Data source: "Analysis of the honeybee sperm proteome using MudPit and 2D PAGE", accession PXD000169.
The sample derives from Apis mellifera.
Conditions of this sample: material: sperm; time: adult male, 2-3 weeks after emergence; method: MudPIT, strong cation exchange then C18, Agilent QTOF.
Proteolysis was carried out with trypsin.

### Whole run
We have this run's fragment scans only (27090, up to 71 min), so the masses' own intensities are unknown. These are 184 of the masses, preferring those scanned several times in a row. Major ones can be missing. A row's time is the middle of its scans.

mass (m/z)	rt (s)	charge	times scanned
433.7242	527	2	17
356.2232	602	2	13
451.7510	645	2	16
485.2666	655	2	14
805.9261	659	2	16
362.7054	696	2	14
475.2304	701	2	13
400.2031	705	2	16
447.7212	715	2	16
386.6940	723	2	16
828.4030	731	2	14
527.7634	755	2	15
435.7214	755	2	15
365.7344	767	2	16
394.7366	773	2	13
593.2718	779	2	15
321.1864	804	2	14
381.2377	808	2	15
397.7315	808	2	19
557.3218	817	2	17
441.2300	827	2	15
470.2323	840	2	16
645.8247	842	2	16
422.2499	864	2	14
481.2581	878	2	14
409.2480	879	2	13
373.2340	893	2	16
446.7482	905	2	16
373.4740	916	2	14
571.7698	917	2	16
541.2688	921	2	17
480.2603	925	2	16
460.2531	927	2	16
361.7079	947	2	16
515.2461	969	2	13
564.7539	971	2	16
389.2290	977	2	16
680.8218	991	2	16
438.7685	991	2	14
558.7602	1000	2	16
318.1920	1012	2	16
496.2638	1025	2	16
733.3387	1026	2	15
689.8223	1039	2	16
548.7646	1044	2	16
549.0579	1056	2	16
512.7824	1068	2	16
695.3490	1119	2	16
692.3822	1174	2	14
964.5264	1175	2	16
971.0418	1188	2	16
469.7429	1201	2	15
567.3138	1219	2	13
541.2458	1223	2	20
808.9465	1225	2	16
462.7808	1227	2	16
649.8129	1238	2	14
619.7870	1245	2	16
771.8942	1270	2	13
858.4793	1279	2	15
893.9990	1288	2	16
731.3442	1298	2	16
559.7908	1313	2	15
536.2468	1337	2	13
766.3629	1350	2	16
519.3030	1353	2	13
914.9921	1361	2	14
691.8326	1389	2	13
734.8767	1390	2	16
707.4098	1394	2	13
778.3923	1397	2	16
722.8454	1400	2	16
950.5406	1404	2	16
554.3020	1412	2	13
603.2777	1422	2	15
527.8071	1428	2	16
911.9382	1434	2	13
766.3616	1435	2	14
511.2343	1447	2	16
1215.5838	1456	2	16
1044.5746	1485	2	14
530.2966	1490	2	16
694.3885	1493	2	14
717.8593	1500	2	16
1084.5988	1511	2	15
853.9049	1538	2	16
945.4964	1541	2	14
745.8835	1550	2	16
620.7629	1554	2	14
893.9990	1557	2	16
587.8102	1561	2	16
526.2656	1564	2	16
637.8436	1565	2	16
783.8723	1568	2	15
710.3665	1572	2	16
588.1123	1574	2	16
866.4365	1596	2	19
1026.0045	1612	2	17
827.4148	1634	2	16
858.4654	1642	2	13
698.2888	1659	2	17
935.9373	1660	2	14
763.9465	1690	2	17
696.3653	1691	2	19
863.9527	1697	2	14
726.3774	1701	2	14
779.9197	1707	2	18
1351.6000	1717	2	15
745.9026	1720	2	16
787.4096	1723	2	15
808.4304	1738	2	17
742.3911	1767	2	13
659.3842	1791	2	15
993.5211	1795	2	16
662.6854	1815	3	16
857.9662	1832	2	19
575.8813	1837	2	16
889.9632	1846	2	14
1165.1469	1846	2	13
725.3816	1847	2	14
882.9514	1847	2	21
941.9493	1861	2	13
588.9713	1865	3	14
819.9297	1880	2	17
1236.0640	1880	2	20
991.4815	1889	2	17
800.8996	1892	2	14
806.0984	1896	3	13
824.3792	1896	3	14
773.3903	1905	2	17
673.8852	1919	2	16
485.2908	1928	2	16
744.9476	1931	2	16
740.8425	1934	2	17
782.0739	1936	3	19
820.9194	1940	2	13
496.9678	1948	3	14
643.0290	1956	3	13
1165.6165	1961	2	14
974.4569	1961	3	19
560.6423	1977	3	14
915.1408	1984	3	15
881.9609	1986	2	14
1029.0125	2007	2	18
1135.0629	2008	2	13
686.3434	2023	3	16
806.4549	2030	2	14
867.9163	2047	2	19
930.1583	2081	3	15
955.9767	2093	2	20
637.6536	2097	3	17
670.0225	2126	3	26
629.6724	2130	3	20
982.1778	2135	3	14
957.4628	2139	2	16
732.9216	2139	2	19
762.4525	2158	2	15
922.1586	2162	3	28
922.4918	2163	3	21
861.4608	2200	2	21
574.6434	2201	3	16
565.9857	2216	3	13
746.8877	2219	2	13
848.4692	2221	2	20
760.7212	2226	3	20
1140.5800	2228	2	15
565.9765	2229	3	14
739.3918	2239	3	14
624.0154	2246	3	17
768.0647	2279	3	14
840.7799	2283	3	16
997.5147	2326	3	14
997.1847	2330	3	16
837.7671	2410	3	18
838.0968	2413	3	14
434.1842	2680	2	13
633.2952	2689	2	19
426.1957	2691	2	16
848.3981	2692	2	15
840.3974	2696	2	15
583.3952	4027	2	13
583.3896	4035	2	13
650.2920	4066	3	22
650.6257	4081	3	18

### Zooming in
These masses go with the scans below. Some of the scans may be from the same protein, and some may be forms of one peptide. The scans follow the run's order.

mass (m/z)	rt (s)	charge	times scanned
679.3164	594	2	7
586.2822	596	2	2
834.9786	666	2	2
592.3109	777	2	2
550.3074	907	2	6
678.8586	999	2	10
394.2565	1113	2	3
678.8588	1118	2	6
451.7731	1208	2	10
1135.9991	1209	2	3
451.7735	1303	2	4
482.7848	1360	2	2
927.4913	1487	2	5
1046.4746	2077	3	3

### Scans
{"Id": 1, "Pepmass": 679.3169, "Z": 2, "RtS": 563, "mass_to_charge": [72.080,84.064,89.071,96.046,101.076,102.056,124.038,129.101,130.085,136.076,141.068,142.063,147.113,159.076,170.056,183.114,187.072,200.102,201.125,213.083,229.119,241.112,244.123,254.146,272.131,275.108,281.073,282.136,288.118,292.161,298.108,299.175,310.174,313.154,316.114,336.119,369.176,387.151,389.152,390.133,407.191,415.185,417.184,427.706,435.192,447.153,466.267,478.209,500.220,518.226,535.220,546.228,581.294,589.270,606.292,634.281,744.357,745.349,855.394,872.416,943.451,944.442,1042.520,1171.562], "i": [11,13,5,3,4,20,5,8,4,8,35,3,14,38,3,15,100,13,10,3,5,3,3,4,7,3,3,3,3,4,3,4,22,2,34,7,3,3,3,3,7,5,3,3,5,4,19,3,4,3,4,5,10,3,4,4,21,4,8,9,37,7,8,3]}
Sequence: GEEVAQYDGVYK, confident, 99%
What each peak is:
147.113	y1
310.174	y2
466.267	y4
581.294	y5
744.357	y6
872.416	y7
943.451	y8
1042.520	y9
1171.562	y10
187.072	b2
316.114	b3
415.185	b4
129.101	y1-H2O
130.085	y1-NH3
292.161	y2-H2O
855.394	y7-NH3
427.706	y7-H2O++
298.108	b3-H2O
159.076	a2
288.118	a3
200.102	int(AQ)
201.125	int(EV-CO)
229.119	int(EV)
299.175	int(VAQ)
336.119	int(YDG)
435.192	int(YDGV)
72.080	immonium V
102.056	immonium E
136.076	immonium Y
745.349	y6 iso1
944.442	y8 iso1

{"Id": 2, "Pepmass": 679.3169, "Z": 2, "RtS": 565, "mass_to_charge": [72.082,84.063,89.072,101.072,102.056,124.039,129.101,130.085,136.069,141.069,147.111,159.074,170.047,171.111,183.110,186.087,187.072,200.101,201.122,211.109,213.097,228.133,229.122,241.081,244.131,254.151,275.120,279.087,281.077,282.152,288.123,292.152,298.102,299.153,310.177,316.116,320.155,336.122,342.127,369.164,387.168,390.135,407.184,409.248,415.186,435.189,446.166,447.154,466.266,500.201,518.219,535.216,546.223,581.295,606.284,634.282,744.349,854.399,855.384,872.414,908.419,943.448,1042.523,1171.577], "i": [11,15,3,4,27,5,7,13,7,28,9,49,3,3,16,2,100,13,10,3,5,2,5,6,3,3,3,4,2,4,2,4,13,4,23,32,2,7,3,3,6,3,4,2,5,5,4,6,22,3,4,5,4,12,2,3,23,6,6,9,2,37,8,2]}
The same precursor as scan 1 and at about the same time. The peaks in common include scan 1's y2, y4, y5, y6, y7, y8, y9 and y10.
Sequence: GEEVAQYDGVYK, confident, 99%
What each peak is:
147.111	y1
310.177	y2
409.248	y3
466.266	y4
581.295	y5
744.349	y6
872.414	y7
943.448	y8
1042.523	y9
1171.577	y10
187.072	b2
316.116	b3
415.186	b4
129.101	y1-H2O
130.085	y1-NH3
854.399	y7-H2O
855.384	y7-NH3
298.102	b3-H2O
159.074	a2
288.123	a3
171.111	int(VA)
200.101	int(AQ)
201.122	int(EV-CO)
211.109	int(EV-H2O)
229.122	int(EV)
336.122	int(YDG)
435.189	int(YDGV)
72.082	immonium V
101.072	immonium Q
102.056	immonium E

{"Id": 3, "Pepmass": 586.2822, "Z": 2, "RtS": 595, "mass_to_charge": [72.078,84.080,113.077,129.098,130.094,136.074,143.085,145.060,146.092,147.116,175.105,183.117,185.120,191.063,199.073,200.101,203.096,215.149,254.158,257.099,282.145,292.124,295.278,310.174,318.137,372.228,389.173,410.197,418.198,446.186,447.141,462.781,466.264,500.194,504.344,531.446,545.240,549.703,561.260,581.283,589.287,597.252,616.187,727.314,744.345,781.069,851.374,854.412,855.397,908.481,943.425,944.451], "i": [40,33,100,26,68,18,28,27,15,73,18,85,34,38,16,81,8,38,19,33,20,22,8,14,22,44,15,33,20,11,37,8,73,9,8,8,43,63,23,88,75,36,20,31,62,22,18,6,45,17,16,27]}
Against scan 1, this peptide measures about 186.07 Da lighter. Recurring here: that scan's y1, y2, y4, y5 and y6.
Sequence: EVAQYDGVYK, confident, 99%
What each peak is:
147.116	y1
310.174	y2
466.264	y4
581.283	y5
744.345	y6
943.425	y8
129.098	y1-H2O
727.314	y6-NH3
854.412	y7-H2O
855.397	y7-NH3
282.145	b3-H2O
410.197	b4-H2O
72.078	immonium V
84.080	immonium K-NH3
136.074	immonium Y

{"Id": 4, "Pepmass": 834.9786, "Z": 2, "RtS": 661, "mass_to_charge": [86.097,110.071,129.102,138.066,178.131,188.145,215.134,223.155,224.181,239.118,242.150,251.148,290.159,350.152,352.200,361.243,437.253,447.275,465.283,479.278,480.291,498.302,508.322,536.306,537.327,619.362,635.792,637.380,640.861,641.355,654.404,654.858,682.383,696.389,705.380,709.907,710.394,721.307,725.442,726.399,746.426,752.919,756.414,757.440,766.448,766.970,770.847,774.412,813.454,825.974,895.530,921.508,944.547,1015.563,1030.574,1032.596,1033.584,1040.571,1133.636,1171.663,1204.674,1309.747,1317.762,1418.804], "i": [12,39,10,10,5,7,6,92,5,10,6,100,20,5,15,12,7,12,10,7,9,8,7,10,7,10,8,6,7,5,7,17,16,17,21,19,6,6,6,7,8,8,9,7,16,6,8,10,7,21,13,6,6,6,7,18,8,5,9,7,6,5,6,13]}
Sequence: HITLATHGLAGVHTLK, confident, 99%
What each peak is:
361.243	y3
498.302	y4
895.530	y9
1032.596	y10
1133.636	y11
1204.674	y12
1317.762	y13
1418.804	y14
709.907	y14++
766.448	y15++
251.148	b2
352.200	b3
465.283	b4
774.412	b7
1015.563	b10
1171.663	b12
654.858	b13++
705.380	b14++
129.102	y1-H2O
480.291	y4-H2O
757.440	y15-H2O++
447.275	b4-H2O
619.362	b6-H2O
756.414	b7-H2O
696.389	b14-H2O++
752.919	b15-H2O++
223.155	a2
746.426	a7
825.974	precursor-H2O++
215.134	int(IT)
242.150	int(GLA)
86.097	immonium L/I
110.071	immonium H
1033.584	y10 iso1

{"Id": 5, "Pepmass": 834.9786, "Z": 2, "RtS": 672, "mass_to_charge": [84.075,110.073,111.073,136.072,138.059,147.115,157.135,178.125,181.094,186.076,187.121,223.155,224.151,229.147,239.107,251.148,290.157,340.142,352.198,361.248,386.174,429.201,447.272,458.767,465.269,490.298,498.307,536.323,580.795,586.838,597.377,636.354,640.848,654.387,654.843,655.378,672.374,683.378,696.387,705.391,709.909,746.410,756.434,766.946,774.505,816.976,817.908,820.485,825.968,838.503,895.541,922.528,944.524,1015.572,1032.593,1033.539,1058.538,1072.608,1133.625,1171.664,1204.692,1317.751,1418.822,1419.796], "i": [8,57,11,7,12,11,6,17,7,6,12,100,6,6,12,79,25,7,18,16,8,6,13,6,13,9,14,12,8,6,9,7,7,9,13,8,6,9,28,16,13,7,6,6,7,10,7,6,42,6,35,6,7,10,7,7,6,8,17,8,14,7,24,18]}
The same precursor as scan 4 and at about the same time. The peaks in common include that scan's y4, y9, y10, y11, y12, y13, y14 and y14++.
Sequence: HITLATHGLAGVHTLK, confident, 99%
What each peak is:
147.115	y1
361.248	y3
498.307	y4
597.377	y5
654.387	y6
838.503	y8
895.541	y9
1032.593	y10
1133.625	y11
1204.692	y12
1317.751	y13
1418.822	y14
709.909	y14++
251.148	b2
352.198	b3
465.269	b4
536.323	b5
944.524	b9
1015.572	b10
1072.608	b11
1171.664	b12
654.843	b13++
705.391	b14++
820.485	y8-H2O
447.272	b4-H2O
756.434	b7-H2O
696.387	b14-H2O++
223.155	a2
825.968	precursor-H2O++
110.073	immonium H

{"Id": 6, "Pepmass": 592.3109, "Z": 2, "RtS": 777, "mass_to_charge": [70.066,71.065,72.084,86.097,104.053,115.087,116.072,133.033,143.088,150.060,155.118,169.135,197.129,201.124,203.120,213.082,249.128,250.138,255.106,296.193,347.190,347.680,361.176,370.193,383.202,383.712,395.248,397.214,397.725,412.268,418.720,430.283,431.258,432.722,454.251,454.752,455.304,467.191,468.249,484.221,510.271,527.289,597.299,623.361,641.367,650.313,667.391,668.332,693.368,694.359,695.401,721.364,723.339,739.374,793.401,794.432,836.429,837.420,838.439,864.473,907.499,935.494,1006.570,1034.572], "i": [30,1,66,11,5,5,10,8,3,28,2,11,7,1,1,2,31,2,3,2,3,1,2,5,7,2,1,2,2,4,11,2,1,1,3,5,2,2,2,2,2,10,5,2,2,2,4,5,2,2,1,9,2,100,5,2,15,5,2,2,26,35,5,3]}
Sequence: AAIRDPDPVVM, confident, 99%
What each peak is:
150.060	y1
249.128	y2
412.268	b4
527.289	b5
739.374	b7
370.193	b7++
836.429	b8
418.720	b8++
935.494	b9
468.249	b9++
1034.572	b10
395.248	b4-NH3
510.271	b5-NH3
721.364	b7-H2O
115.087	a2
907.499	a9
1006.570	a10
169.135	int(PV-CO)
197.129	int(PV)
296.193	int(PVV)
484.221	int(RDPD)
70.066	immonium P
72.084	immonium V
86.097	immonium L/I
104.053	immonium M
837.420	b8 iso1

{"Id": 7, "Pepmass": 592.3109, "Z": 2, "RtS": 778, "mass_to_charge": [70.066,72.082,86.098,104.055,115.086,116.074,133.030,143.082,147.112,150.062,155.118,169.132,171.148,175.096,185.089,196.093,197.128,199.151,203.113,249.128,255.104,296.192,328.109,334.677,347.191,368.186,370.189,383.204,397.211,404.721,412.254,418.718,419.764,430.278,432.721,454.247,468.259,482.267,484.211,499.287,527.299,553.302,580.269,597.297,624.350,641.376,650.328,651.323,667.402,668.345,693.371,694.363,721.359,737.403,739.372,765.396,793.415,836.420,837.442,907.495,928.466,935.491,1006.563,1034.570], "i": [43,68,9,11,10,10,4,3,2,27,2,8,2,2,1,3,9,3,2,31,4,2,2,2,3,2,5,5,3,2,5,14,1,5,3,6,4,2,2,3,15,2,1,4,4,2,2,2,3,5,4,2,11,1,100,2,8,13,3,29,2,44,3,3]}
The same precursor as scan 6 and at about the same time. The peaks in common include scan 6's b7++, b8, b8++, b9, b9++, b10, y1 and y2.
Sequence: AAIRDPDPVVM, confident, 99%
What each peak is:
150.062	y1
249.128	y2
928.466	y8
143.082	b2
412.254	b4
527.299	b5
624.350	b6
739.372	b7
370.189	b7++
836.420	b8
418.718	b8++
935.491	b9
468.259	b9++
1034.570	b10
721.359	b7-H2O
115.086	a2
907.495	a9
1006.563	a10
169.132	int(PV-CO)
197.128	int(PV)
484.211	int(RDPD)
70.066	immonium P
72.082	immonium V
86.098	immonium L/I
104.055	immonium M

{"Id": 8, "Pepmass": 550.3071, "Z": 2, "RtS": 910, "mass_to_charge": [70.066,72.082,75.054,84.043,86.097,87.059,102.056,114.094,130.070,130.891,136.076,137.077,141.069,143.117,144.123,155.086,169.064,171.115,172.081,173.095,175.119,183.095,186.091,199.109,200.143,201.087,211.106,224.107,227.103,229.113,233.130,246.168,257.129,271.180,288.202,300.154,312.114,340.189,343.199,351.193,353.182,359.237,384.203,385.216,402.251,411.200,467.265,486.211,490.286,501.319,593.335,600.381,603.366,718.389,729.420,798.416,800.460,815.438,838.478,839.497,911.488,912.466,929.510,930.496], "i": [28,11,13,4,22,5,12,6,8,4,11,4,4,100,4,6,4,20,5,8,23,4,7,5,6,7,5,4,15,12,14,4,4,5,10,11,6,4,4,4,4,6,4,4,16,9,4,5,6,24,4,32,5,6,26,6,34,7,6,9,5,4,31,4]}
Sequence: GIEAEVVNLR, confident, 99%
What each peak is:
175.119	y1
288.202	y2
402.251	y3
501.319	y4
600.381	y5
729.420	y6
800.460	y7
929.510	y8
171.115	b2
300.154	b3
271.180	y2-NH3
385.216	y3-NH3
911.488	y8-H2O
912.466	y8-NH3
353.182	b4-H2O
143.117	a2
173.095	int(EA-CO)
201.087	int(EA)
72.082	immonium V
84.043	immonium E-H2O
86.097	immonium L/I
102.056	immonium E
144.123	a2 iso1

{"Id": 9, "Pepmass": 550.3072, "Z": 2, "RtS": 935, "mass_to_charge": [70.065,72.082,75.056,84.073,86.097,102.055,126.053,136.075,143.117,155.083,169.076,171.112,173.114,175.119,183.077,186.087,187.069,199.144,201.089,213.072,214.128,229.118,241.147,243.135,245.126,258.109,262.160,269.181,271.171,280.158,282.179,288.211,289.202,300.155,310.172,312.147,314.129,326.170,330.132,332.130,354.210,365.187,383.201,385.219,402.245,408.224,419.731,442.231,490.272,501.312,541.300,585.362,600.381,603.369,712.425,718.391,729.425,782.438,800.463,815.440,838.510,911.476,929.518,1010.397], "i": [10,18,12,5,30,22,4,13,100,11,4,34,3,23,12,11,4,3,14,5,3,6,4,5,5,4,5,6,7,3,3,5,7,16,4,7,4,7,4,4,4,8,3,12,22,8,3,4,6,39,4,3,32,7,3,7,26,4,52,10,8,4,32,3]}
Same precursor as scan 8 and at about the same time. Shared peaks include scan 8's b2, b3, y1, y3, y4, y5, y6 and y7.
Sequence: GIEAEVVNLR, confident, 99%
What each peak is:
175.119	y1
402.245	y3
501.312	y4
600.381	y5
729.425	y6
800.463	y7
171.112	b2
300.155	b3
385.219	y3-NH3
143.117	a2
541.300	precursor-H2O++
183.077	int(EA-H2O)
199.144	int(VV)
201.089	int(EA)
229.118	int(EV)
243.135	int(IE)
330.132	int(EAE)
442.231	int(EVVN)
72.082	immonium V
86.097	immonium L/I
102.055	immonium E

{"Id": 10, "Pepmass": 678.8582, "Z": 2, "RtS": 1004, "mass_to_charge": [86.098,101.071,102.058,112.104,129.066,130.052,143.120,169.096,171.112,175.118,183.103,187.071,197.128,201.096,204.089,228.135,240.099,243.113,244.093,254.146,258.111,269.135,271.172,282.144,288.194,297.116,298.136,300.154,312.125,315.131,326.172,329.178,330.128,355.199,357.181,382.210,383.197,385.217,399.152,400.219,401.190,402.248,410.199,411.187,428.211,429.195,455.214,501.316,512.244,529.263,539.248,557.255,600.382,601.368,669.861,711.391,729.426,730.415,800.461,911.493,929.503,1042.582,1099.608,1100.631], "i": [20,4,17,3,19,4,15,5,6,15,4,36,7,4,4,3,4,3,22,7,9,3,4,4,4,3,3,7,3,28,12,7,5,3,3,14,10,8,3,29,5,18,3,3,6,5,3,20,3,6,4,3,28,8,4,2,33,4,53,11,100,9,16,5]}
Compared with scan 9, this peptide measures about 257.10 Da heavier. Recurring here: scan 9's y1, y3, y4, y5, y6 and y7. Moved by the same mass: scan 9's b2 to 428.211 (b5 here), b3 to 557.255 (b6 here).
Sequence: AGEGIEAEVVNLR, confident, 99%
What each peak is:
175.118	y1
402.248	y3
501.316	y4
600.382	y5
729.426	y6
800.461	y7
929.503	y8
1042.582	y9
1099.608	y10
129.066	b2
258.111	b3
315.131	b4
428.211	b5
557.255	b6
271.172	y2-NH3
385.217	y3-NH3
911.493	y8-H2O
240.099	b3-H2O
297.116	b4-H2O
410.199	b5-H2O
539.248	b6-H2O
101.071	a2
400.219	a5
529.263	a6
669.861	precursor-H2O++
143.120	int(GI-CO)
171.112	int(GI)
187.071	int(GE)
228.135	int(NL)
244.093	int(GEG)
282.144	int(EGI-H2O)
300.154	int(EGI)
330.128	int(EAE)
357.181	int(GEGI)
429.195	int(EGIE)
86.098	immonium L/I
102.058	immonium E

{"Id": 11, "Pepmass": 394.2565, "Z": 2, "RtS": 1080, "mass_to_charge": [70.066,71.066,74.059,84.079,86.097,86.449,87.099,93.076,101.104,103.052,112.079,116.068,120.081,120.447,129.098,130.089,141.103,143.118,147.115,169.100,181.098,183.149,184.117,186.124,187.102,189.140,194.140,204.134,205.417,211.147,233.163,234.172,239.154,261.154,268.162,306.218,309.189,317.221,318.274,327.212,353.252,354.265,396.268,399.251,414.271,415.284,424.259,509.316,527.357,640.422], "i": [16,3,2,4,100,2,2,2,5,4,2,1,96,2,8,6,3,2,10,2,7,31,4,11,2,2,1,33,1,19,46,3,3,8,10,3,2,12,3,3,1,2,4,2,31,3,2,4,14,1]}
Sequence: FIIPIGK, confident, 99%
What each peak is:
147.115	y1
204.134	y2
317.221	y3
414.271	y4
527.357	y5
640.422	y6
261.154	b2
130.089	y1-NH3
186.124	y2-H2O
187.102	y2-NH3
233.163	a2
183.149	int(IP-CO)
211.147	int(IP)
268.162	int(PIG)
70.066	immonium P
84.079	immonium K-NH3
86.097	immonium L/I
101.104	immonium K
120.081	immonium F
87.099	immonium L/I iso1

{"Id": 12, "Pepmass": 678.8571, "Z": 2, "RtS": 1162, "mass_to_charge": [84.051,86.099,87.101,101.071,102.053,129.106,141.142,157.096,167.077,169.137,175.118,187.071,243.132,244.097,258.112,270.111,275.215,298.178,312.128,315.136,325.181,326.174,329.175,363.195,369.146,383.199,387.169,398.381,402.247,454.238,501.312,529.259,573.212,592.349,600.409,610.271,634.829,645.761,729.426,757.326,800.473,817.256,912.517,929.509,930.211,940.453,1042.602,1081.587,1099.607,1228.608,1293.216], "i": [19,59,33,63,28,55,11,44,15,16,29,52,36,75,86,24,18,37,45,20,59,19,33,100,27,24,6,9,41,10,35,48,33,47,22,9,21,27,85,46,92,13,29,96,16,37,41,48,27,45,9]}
The same precursor as scan 10, but 3 min later. Shared peaks include that scan's y1, y3, y4, y6, y7, y8, y9 and y10.
Sequence: AGEGIEAEVVNLR, confident, 99%
What each peak is:
175.118	y1
402.247	y3
501.312	y4
729.426	y6
800.473	y7
929.509	y8
1042.602	y9
1099.607	y10
1228.608	y11
258.112	b3
315.136	b4
757.326	b8
1081.587	y10-H2O
634.829	y12-NH3++
610.271	b7-H2O
101.071	a2
187.071	int(GE)
243.132	int(IE)
244.097	int(GEG)
86.099	immonium L/I
102.053	immonium E

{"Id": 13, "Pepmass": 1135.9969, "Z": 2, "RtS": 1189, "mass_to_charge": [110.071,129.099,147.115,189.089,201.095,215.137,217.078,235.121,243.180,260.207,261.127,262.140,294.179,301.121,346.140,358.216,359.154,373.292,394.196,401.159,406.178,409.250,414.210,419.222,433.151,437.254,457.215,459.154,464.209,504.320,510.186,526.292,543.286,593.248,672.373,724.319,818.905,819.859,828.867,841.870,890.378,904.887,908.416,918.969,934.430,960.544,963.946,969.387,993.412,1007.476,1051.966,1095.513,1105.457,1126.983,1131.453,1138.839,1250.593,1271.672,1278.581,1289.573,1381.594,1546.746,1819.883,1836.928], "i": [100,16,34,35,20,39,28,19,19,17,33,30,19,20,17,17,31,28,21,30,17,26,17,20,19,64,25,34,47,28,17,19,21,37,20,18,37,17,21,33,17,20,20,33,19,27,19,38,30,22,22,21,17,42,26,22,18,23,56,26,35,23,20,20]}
Sequence: ESEMIYHIQFPTSDEAMDK, leaning, 75%
What each peak is:
147.115	y1
262.140	y2
464.209	y4
593.248	y5
993.412	y9
1381.594	y12
217.078	b2
890.378	b7
1278.581	b10
129.099	y1-H2O
459.154	b4-H2O
1546.746	b13-NH3
189.089	a2
1250.593	a10
1126.983	precursor-H2O++
401.159	int(PTSD)
414.210	int(IYH)
433.151	int(TSDE)
110.071	immonium H

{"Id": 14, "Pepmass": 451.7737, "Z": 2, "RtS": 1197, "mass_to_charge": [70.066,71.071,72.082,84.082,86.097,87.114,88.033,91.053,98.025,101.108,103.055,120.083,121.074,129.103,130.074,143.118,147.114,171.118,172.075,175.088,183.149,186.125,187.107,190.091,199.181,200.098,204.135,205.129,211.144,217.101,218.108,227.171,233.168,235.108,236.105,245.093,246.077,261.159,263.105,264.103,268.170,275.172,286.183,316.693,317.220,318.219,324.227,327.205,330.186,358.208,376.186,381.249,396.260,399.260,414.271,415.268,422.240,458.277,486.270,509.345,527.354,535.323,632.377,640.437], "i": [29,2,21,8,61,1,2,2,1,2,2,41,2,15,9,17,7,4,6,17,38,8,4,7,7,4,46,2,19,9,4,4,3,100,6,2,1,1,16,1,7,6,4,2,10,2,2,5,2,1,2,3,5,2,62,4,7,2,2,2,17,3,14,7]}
Against scan 11, the neutral mass is about 115.03 Da heavier. Recurring here: that scan's y1, y2, y3, y4, y5 and y6. Shifted by that mass: scan 11's b2 to 376.186 (b3 here).
Sequence: DFIIPIGK, fairly confident, 90%
What each peak is:
147.114	y1
204.135	y2
317.220	y3
414.271	y4
527.354	y5
640.437	y6
263.105	b2
376.186	b3
129.103	y1-H2O
186.125	y2-H2O
187.107	y2-NH3
396.260	y4-H2O
245.093	b2-H2O
235.108	a2
183.149	int(IP-CO)
211.144	int(IP)
233.168	int(FI-CO)
261.159	int(FI)
268.170	int(PIG)
324.227	int(IIP)
381.249	int(IPIG)
70.066	immonium P
84.082	immonium K-NH3
86.097	immonium L/I
101.108	immonium K
120.083	immonium F
71.071	immonium P iso1
318.219	y3 iso1
415.268	y4 iso1

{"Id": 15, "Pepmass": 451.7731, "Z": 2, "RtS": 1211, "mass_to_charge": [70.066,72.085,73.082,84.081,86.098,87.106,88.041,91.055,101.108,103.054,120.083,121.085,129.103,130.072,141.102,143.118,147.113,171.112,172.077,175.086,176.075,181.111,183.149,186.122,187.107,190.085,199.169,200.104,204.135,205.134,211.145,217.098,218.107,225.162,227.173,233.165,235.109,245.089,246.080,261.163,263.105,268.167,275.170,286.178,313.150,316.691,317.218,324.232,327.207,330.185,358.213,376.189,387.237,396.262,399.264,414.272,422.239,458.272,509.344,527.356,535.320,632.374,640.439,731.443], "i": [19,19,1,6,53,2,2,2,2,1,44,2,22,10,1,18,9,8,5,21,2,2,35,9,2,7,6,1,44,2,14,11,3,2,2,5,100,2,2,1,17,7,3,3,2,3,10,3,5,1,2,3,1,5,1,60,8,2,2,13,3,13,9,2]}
Same precursor as scan 14 and at about the same time. Recurring here: scan 14's b2, b3, y1, y2, y3, y4, y5 and y6.
Sequence: DFIIPIGK, fairly confident, 95%
What each peak is:
147.113	y1
204.135	y2
317.218	y3
414.272	y4
527.356	y5
640.439	y6
263.105	b2
376.189	b3
129.103	y1-H2O
186.122	y2-H2O
187.107	y2-NH3
396.262	y4-H2O
245.089	b2-H2O
88.041	a1
235.109	a2
143.118	int(IG-CO)
171.112	int(IG)
183.149	int(IP-CO)
211.145	int(IP)
227.173	int(II)
233.165	int(FI-CO)
261.163	int(FI)
268.167	int(PIG)
324.232	int(IIP)
70.066	immonium P
84.081	immonium K-NH3
86.098	immonium L/I
101.108	immonium K
120.083	immonium F
121.085	immonium F iso1
205.134	y2 iso1

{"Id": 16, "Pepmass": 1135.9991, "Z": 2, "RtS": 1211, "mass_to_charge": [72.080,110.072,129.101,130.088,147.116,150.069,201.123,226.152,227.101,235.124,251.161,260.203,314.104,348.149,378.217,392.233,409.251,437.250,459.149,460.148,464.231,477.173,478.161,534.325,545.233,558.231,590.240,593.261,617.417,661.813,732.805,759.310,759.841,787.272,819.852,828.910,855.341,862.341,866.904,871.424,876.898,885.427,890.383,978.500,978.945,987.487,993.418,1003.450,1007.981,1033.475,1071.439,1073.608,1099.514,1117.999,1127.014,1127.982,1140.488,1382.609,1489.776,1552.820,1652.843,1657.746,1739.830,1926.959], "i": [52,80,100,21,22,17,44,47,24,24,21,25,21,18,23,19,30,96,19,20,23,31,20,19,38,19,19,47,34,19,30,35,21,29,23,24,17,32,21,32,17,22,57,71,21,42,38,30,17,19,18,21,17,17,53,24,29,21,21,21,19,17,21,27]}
Sequence: ESEMIYHIQFPTSDEAMDK, confident, 99%
What each peak is:
147.116	y1
464.231	y4
593.261	y5
993.418	y9
1140.488	y10
759.841	y13++
1071.439	y18++
477.173	b4
590.240	b5
890.383	b7
1003.450	b8
129.101	y1-H2O
130.088	y1-NH3
459.149	b4-H2O
1127.014	precursor-H2O++
110.072	immonium H

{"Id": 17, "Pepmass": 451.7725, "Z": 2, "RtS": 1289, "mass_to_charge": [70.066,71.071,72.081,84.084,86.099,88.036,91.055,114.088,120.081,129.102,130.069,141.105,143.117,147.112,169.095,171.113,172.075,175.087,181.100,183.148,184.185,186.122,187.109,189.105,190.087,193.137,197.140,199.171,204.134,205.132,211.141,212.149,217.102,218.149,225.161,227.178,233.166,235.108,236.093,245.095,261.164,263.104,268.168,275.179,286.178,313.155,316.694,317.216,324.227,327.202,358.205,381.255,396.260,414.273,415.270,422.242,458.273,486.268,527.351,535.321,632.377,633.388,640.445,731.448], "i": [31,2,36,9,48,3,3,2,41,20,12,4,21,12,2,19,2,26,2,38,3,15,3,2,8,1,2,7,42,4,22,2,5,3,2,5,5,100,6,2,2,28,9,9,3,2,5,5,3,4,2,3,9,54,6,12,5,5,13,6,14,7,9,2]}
Same precursor as scan 15. Recurring here: that scan's b2, y1, y2, y3, y4, y5 and y6.
Sequence: DFIIPIGK, fairly confident, 95%
What each peak is:
147.112	y1
204.134	y2
317.216	y3
414.273	y4
527.351	y5
640.445	y6
263.104	b2
129.102	y1-H2O
186.122	y2-H2O
187.109	y2-NH3
396.260	y4-H2O
245.095	b2-H2O
88.036	a1
235.108	a2
143.117	int(IG-CO)
171.113	int(IG)
183.148	int(IP-CO)
211.141	int(IP)
227.178	int(II)
233.166	int(FI-CO)
261.164	int(FI)
268.168	int(PIG)
324.227	int(IIP)
381.255	int(IPIG)
70.066	immonium P
86.099	immonium L/I
120.081	immonium F
415.270	y4 iso1

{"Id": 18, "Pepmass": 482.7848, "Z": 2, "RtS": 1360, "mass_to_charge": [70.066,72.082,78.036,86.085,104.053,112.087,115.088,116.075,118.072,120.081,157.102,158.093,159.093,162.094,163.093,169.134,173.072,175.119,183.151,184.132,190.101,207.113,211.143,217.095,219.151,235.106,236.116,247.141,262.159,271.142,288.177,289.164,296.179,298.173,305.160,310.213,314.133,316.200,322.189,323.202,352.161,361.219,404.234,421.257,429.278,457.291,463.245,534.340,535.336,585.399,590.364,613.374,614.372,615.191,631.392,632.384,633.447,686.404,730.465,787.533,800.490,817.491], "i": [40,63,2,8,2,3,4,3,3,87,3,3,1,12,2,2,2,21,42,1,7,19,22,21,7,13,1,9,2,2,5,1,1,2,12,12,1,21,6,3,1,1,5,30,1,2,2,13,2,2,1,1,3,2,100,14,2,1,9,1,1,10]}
Sequence: FSVPIVFR, confident, 99%
What each peak is:
175.119	y1
322.189	y2
421.257	y3
534.340	y4
631.392	y5
316.200	y5++
730.465	y6
817.491	y7
235.106	b2
158.093	y1-NH3
305.160	y2-NH3
404.234	y3-NH3
614.372	y5-NH3
217.095	b2-H2O
207.113	a2
183.151	int(PI-CO)
211.143	int(PI)
219.151	int(VF-CO)
247.141	int(VF)
310.213	int(VPI)
70.066	immonium P
72.082	immonium V
112.087	immonium R-NH3
120.081	immonium F
535.336	y4 iso1
632.384	y5 iso1

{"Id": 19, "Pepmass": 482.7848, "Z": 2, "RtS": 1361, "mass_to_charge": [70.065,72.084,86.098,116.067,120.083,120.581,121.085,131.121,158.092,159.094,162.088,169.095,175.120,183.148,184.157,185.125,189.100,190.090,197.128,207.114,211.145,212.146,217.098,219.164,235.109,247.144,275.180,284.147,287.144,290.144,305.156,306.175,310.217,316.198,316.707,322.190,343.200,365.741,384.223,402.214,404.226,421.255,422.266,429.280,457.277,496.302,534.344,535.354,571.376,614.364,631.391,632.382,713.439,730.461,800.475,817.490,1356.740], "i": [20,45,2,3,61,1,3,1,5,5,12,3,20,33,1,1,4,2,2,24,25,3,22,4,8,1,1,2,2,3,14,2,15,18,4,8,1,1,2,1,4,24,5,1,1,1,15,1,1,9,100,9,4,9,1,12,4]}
Same precursor as scan 18 and at about the same time. The peaks in common include that scan's y1, y2, y3, y4, y5, y5++, y6 and y7.
Sequence: FSVPIVFR, confident, 99%
What each peak is:
175.120	y1
322.190	y2
421.255	y3
534.344	y4
631.391	y5
316.198	y5++
730.461	y6
365.741	y6++
817.490	y7
235.109	b2
158.092	y1-NH3
305.156	y2-NH3
404.226	y3-NH3
614.364	y5-NH3
713.439	y6-NH3
800.475	y7-NH3
217.098	b2-H2O
207.114	a2
306.175	a3
183.148	int(PI-CO)
197.128	int(VP)
211.145	int(PI)
247.144	int(VF)
310.217	int(VPI)
457.277	int(PIVF)
70.065	immonium P
86.098	immonium L/I
120.083	immonium F
121.085	immonium F iso1
212.146	int(PI) iso1
422.266	y3 iso1
535.354	y4 iso1

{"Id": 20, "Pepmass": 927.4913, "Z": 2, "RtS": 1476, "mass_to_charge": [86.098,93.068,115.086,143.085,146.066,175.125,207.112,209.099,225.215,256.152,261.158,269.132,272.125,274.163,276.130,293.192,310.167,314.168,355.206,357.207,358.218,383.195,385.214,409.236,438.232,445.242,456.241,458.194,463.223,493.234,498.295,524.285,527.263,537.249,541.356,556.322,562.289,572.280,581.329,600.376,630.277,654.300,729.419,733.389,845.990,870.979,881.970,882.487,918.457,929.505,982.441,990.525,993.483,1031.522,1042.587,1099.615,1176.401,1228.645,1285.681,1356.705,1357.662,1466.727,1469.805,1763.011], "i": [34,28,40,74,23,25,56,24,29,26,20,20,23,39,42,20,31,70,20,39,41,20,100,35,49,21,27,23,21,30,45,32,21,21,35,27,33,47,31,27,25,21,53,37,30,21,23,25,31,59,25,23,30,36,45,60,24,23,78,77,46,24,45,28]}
Relative to scan 10, the neutral mass is about 497.27 Da heavier. Shared peaks include scan 10's y1, y5, y6, y8, y9 and y10.
Sequence: AAELLAGEGIEAEVVNLR, fairly confident, 90%
What each peak is:
175.125	y1
600.376	y5
729.419	y6
929.505	y8
1042.587	y9
1099.615	y10
1228.645	y11
1285.681	y12
1356.705	y13
1469.805	y14
143.085	b2
272.125	b3
385.214	b4
498.295	b5
115.086	a2
314.168	int(AEL)
86.098	immonium L/I

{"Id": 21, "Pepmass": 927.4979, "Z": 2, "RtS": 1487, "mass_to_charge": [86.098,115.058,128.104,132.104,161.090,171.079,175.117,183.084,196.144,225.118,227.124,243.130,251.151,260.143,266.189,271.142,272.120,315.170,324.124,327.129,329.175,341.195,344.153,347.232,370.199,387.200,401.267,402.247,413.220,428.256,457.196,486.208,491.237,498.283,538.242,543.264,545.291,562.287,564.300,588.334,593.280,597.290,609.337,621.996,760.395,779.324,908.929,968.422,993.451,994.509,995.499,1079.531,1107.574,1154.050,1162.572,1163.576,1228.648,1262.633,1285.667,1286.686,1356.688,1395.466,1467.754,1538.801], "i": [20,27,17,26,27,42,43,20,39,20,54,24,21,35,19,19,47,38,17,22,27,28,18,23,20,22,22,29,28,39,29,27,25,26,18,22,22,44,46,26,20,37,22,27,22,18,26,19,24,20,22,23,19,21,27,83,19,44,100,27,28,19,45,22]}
The same precursor as scan 20 and at about the same time. Recurring here: that scan's b3, b5, y11, y12 and y13.
Sequence: AAELLAGEGIEAEVVNLR, fairly confident, 90%
What each peak is:
175.117	y1
402.247	y3
1228.648	y11
1285.667	y12
1356.688	y13
272.120	b3
498.283	b5
1107.574	b12-H2O
86.098	immonium L/I
1286.686	y12 iso1

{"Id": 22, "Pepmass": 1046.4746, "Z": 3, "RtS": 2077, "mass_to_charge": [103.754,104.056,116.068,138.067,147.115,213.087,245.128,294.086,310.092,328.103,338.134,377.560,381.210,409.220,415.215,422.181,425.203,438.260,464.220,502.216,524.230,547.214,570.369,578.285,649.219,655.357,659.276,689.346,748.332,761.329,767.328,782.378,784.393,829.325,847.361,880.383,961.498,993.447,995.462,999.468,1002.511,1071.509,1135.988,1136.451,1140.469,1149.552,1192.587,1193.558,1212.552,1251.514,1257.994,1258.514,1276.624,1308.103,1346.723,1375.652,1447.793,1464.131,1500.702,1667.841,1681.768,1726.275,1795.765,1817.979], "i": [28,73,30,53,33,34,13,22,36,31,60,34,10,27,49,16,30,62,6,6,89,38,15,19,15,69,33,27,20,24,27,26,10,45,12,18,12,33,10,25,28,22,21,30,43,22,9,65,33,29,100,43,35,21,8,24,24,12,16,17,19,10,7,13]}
Against scan 16, the neutral mass is about 866.42 Da heavier. Shared peaks include that scan's y1, y4 and y10.
Sequence: DPDPVVMLESEMIYHIQFPTSDEAMDK, fairly confident, 90%
What each peak is:
147.115	y1
464.220	y4
993.447	y9
1140.469	y10
1681.768	y14
1071.509	y18++
1135.988	y19++
1192.587	y20++
213.087	b2
328.103	b3
524.230	b5
1212.552	b11
999.468	b17++
1251.514	y11-NH3
1500.702	y13-H2O
310.092	b3-H2O
104.056	immonium M

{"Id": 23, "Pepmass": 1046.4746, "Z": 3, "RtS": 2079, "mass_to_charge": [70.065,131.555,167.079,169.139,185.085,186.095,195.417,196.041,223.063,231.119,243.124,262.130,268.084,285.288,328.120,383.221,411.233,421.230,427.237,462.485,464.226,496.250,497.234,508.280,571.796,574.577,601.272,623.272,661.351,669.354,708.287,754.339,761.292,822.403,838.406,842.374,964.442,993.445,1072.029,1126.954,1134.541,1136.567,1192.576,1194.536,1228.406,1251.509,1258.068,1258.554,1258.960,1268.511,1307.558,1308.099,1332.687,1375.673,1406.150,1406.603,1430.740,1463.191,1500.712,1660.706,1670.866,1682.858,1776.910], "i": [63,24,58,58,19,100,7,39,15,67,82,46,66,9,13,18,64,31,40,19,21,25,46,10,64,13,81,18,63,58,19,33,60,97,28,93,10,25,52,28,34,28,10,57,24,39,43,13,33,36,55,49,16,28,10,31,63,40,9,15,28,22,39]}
Same precursor as scan 22 and at about the same time. Shared peaks include scan 22's y4, y9 and y20++.
Sequence: DPDPVVMLESEMIYHIQFPTSDEAMDK, fairly confident, 90%
What each peak is:
262.130	y2
464.226	y4
708.287	y6
993.445	y9
1268.511	y11
1192.576	y20++
1258.068	y21++
1307.558	y22++
1463.191	y25++
328.120	b3
754.339	b7
1251.509	y11-NH3
1500.712	y13-H2O
1126.954	y19-H2O++
1194.536	b11-H2O
185.085	a2
427.237	int(PVVM)
508.280	int(PDPVV)
70.065	immonium P
1258.554	y21++ iso1

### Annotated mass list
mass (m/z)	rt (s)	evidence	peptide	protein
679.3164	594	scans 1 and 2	GEEVAQYDGVYK	Pyruvate dehydrogenase E1 component subunit beta (A0A7M7RBA3)
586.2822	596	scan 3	EVAQYDGVYK	Pyruvate dehydrogenase E1 component subunit beta (A0A7M7RBA3)
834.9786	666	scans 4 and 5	HITLATHGLAGVHTLK	Pyruvate dehydrogenase E1 component subunit beta (A0A7M7RBA3)
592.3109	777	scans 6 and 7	AAIRDPDPVVM	Pyruvate dehydrogenase E1 component subunit beta (A0A7M7RBA3)
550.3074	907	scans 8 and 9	GIEAEVVNLR	Pyruvate dehydrogenase E1 component subunit beta (A0A7M7RBA3)
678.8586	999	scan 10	AGEGIEAEVVNLR	Pyruvate dehydrogenase E1 component subunit beta (A0A7M7RBA3)
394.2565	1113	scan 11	FIIPIGK	Pyruvate dehydrogenase E1 component subunit beta (A0A7M7RBA3)
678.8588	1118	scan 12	AGEGIEAEVVNLR	Pyruvate dehydrogenase E1 component subunit beta (A0A7M7RBA3)
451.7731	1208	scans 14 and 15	DFIIPIGK	Pyruvate dehydrogenase E1 component subunit beta (A0A7M7RBA3)
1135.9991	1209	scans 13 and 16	ESEMIYHIQFPTSDEAMDK	Pyruvate dehydrogenase E1 component subunit beta (A0A7M7RBA3)
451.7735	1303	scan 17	DFIIPIGK	Pyruvate dehydrogenase E1 component subunit beta (A0A7M7RBA3)
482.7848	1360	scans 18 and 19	FSVPIVFR	Pyruvate dehydrogenase E1 component subunit beta (A0A7M7RBA3)
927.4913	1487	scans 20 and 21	AAELLAGEGIEAEVVNLR	Pyruvate dehydrogenase E1 component subunit beta (A0A7M7RBA3)
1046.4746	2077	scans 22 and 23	DPDPVVMLESEMIYHIQFPTSDEAMDK	Pyruvate dehydrogenase E1 component subunit beta (A0A7M7RBA3)

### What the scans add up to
- Scans 1, 2, 3, 4, 5, 6, 7, 8, 9, 10, 11, 12, 14, 15, 16, 17, 18, 19, 20, 21, 22 and 23: 12 peptides of Pyruvate dehydrogenase E1 component subunit beta (LOC412522, A0A7M7RBA3). These scans cover residues 54-65, 135-142, 186-224 and 233-266 of its 359 residues. Scan 13 may belong here too.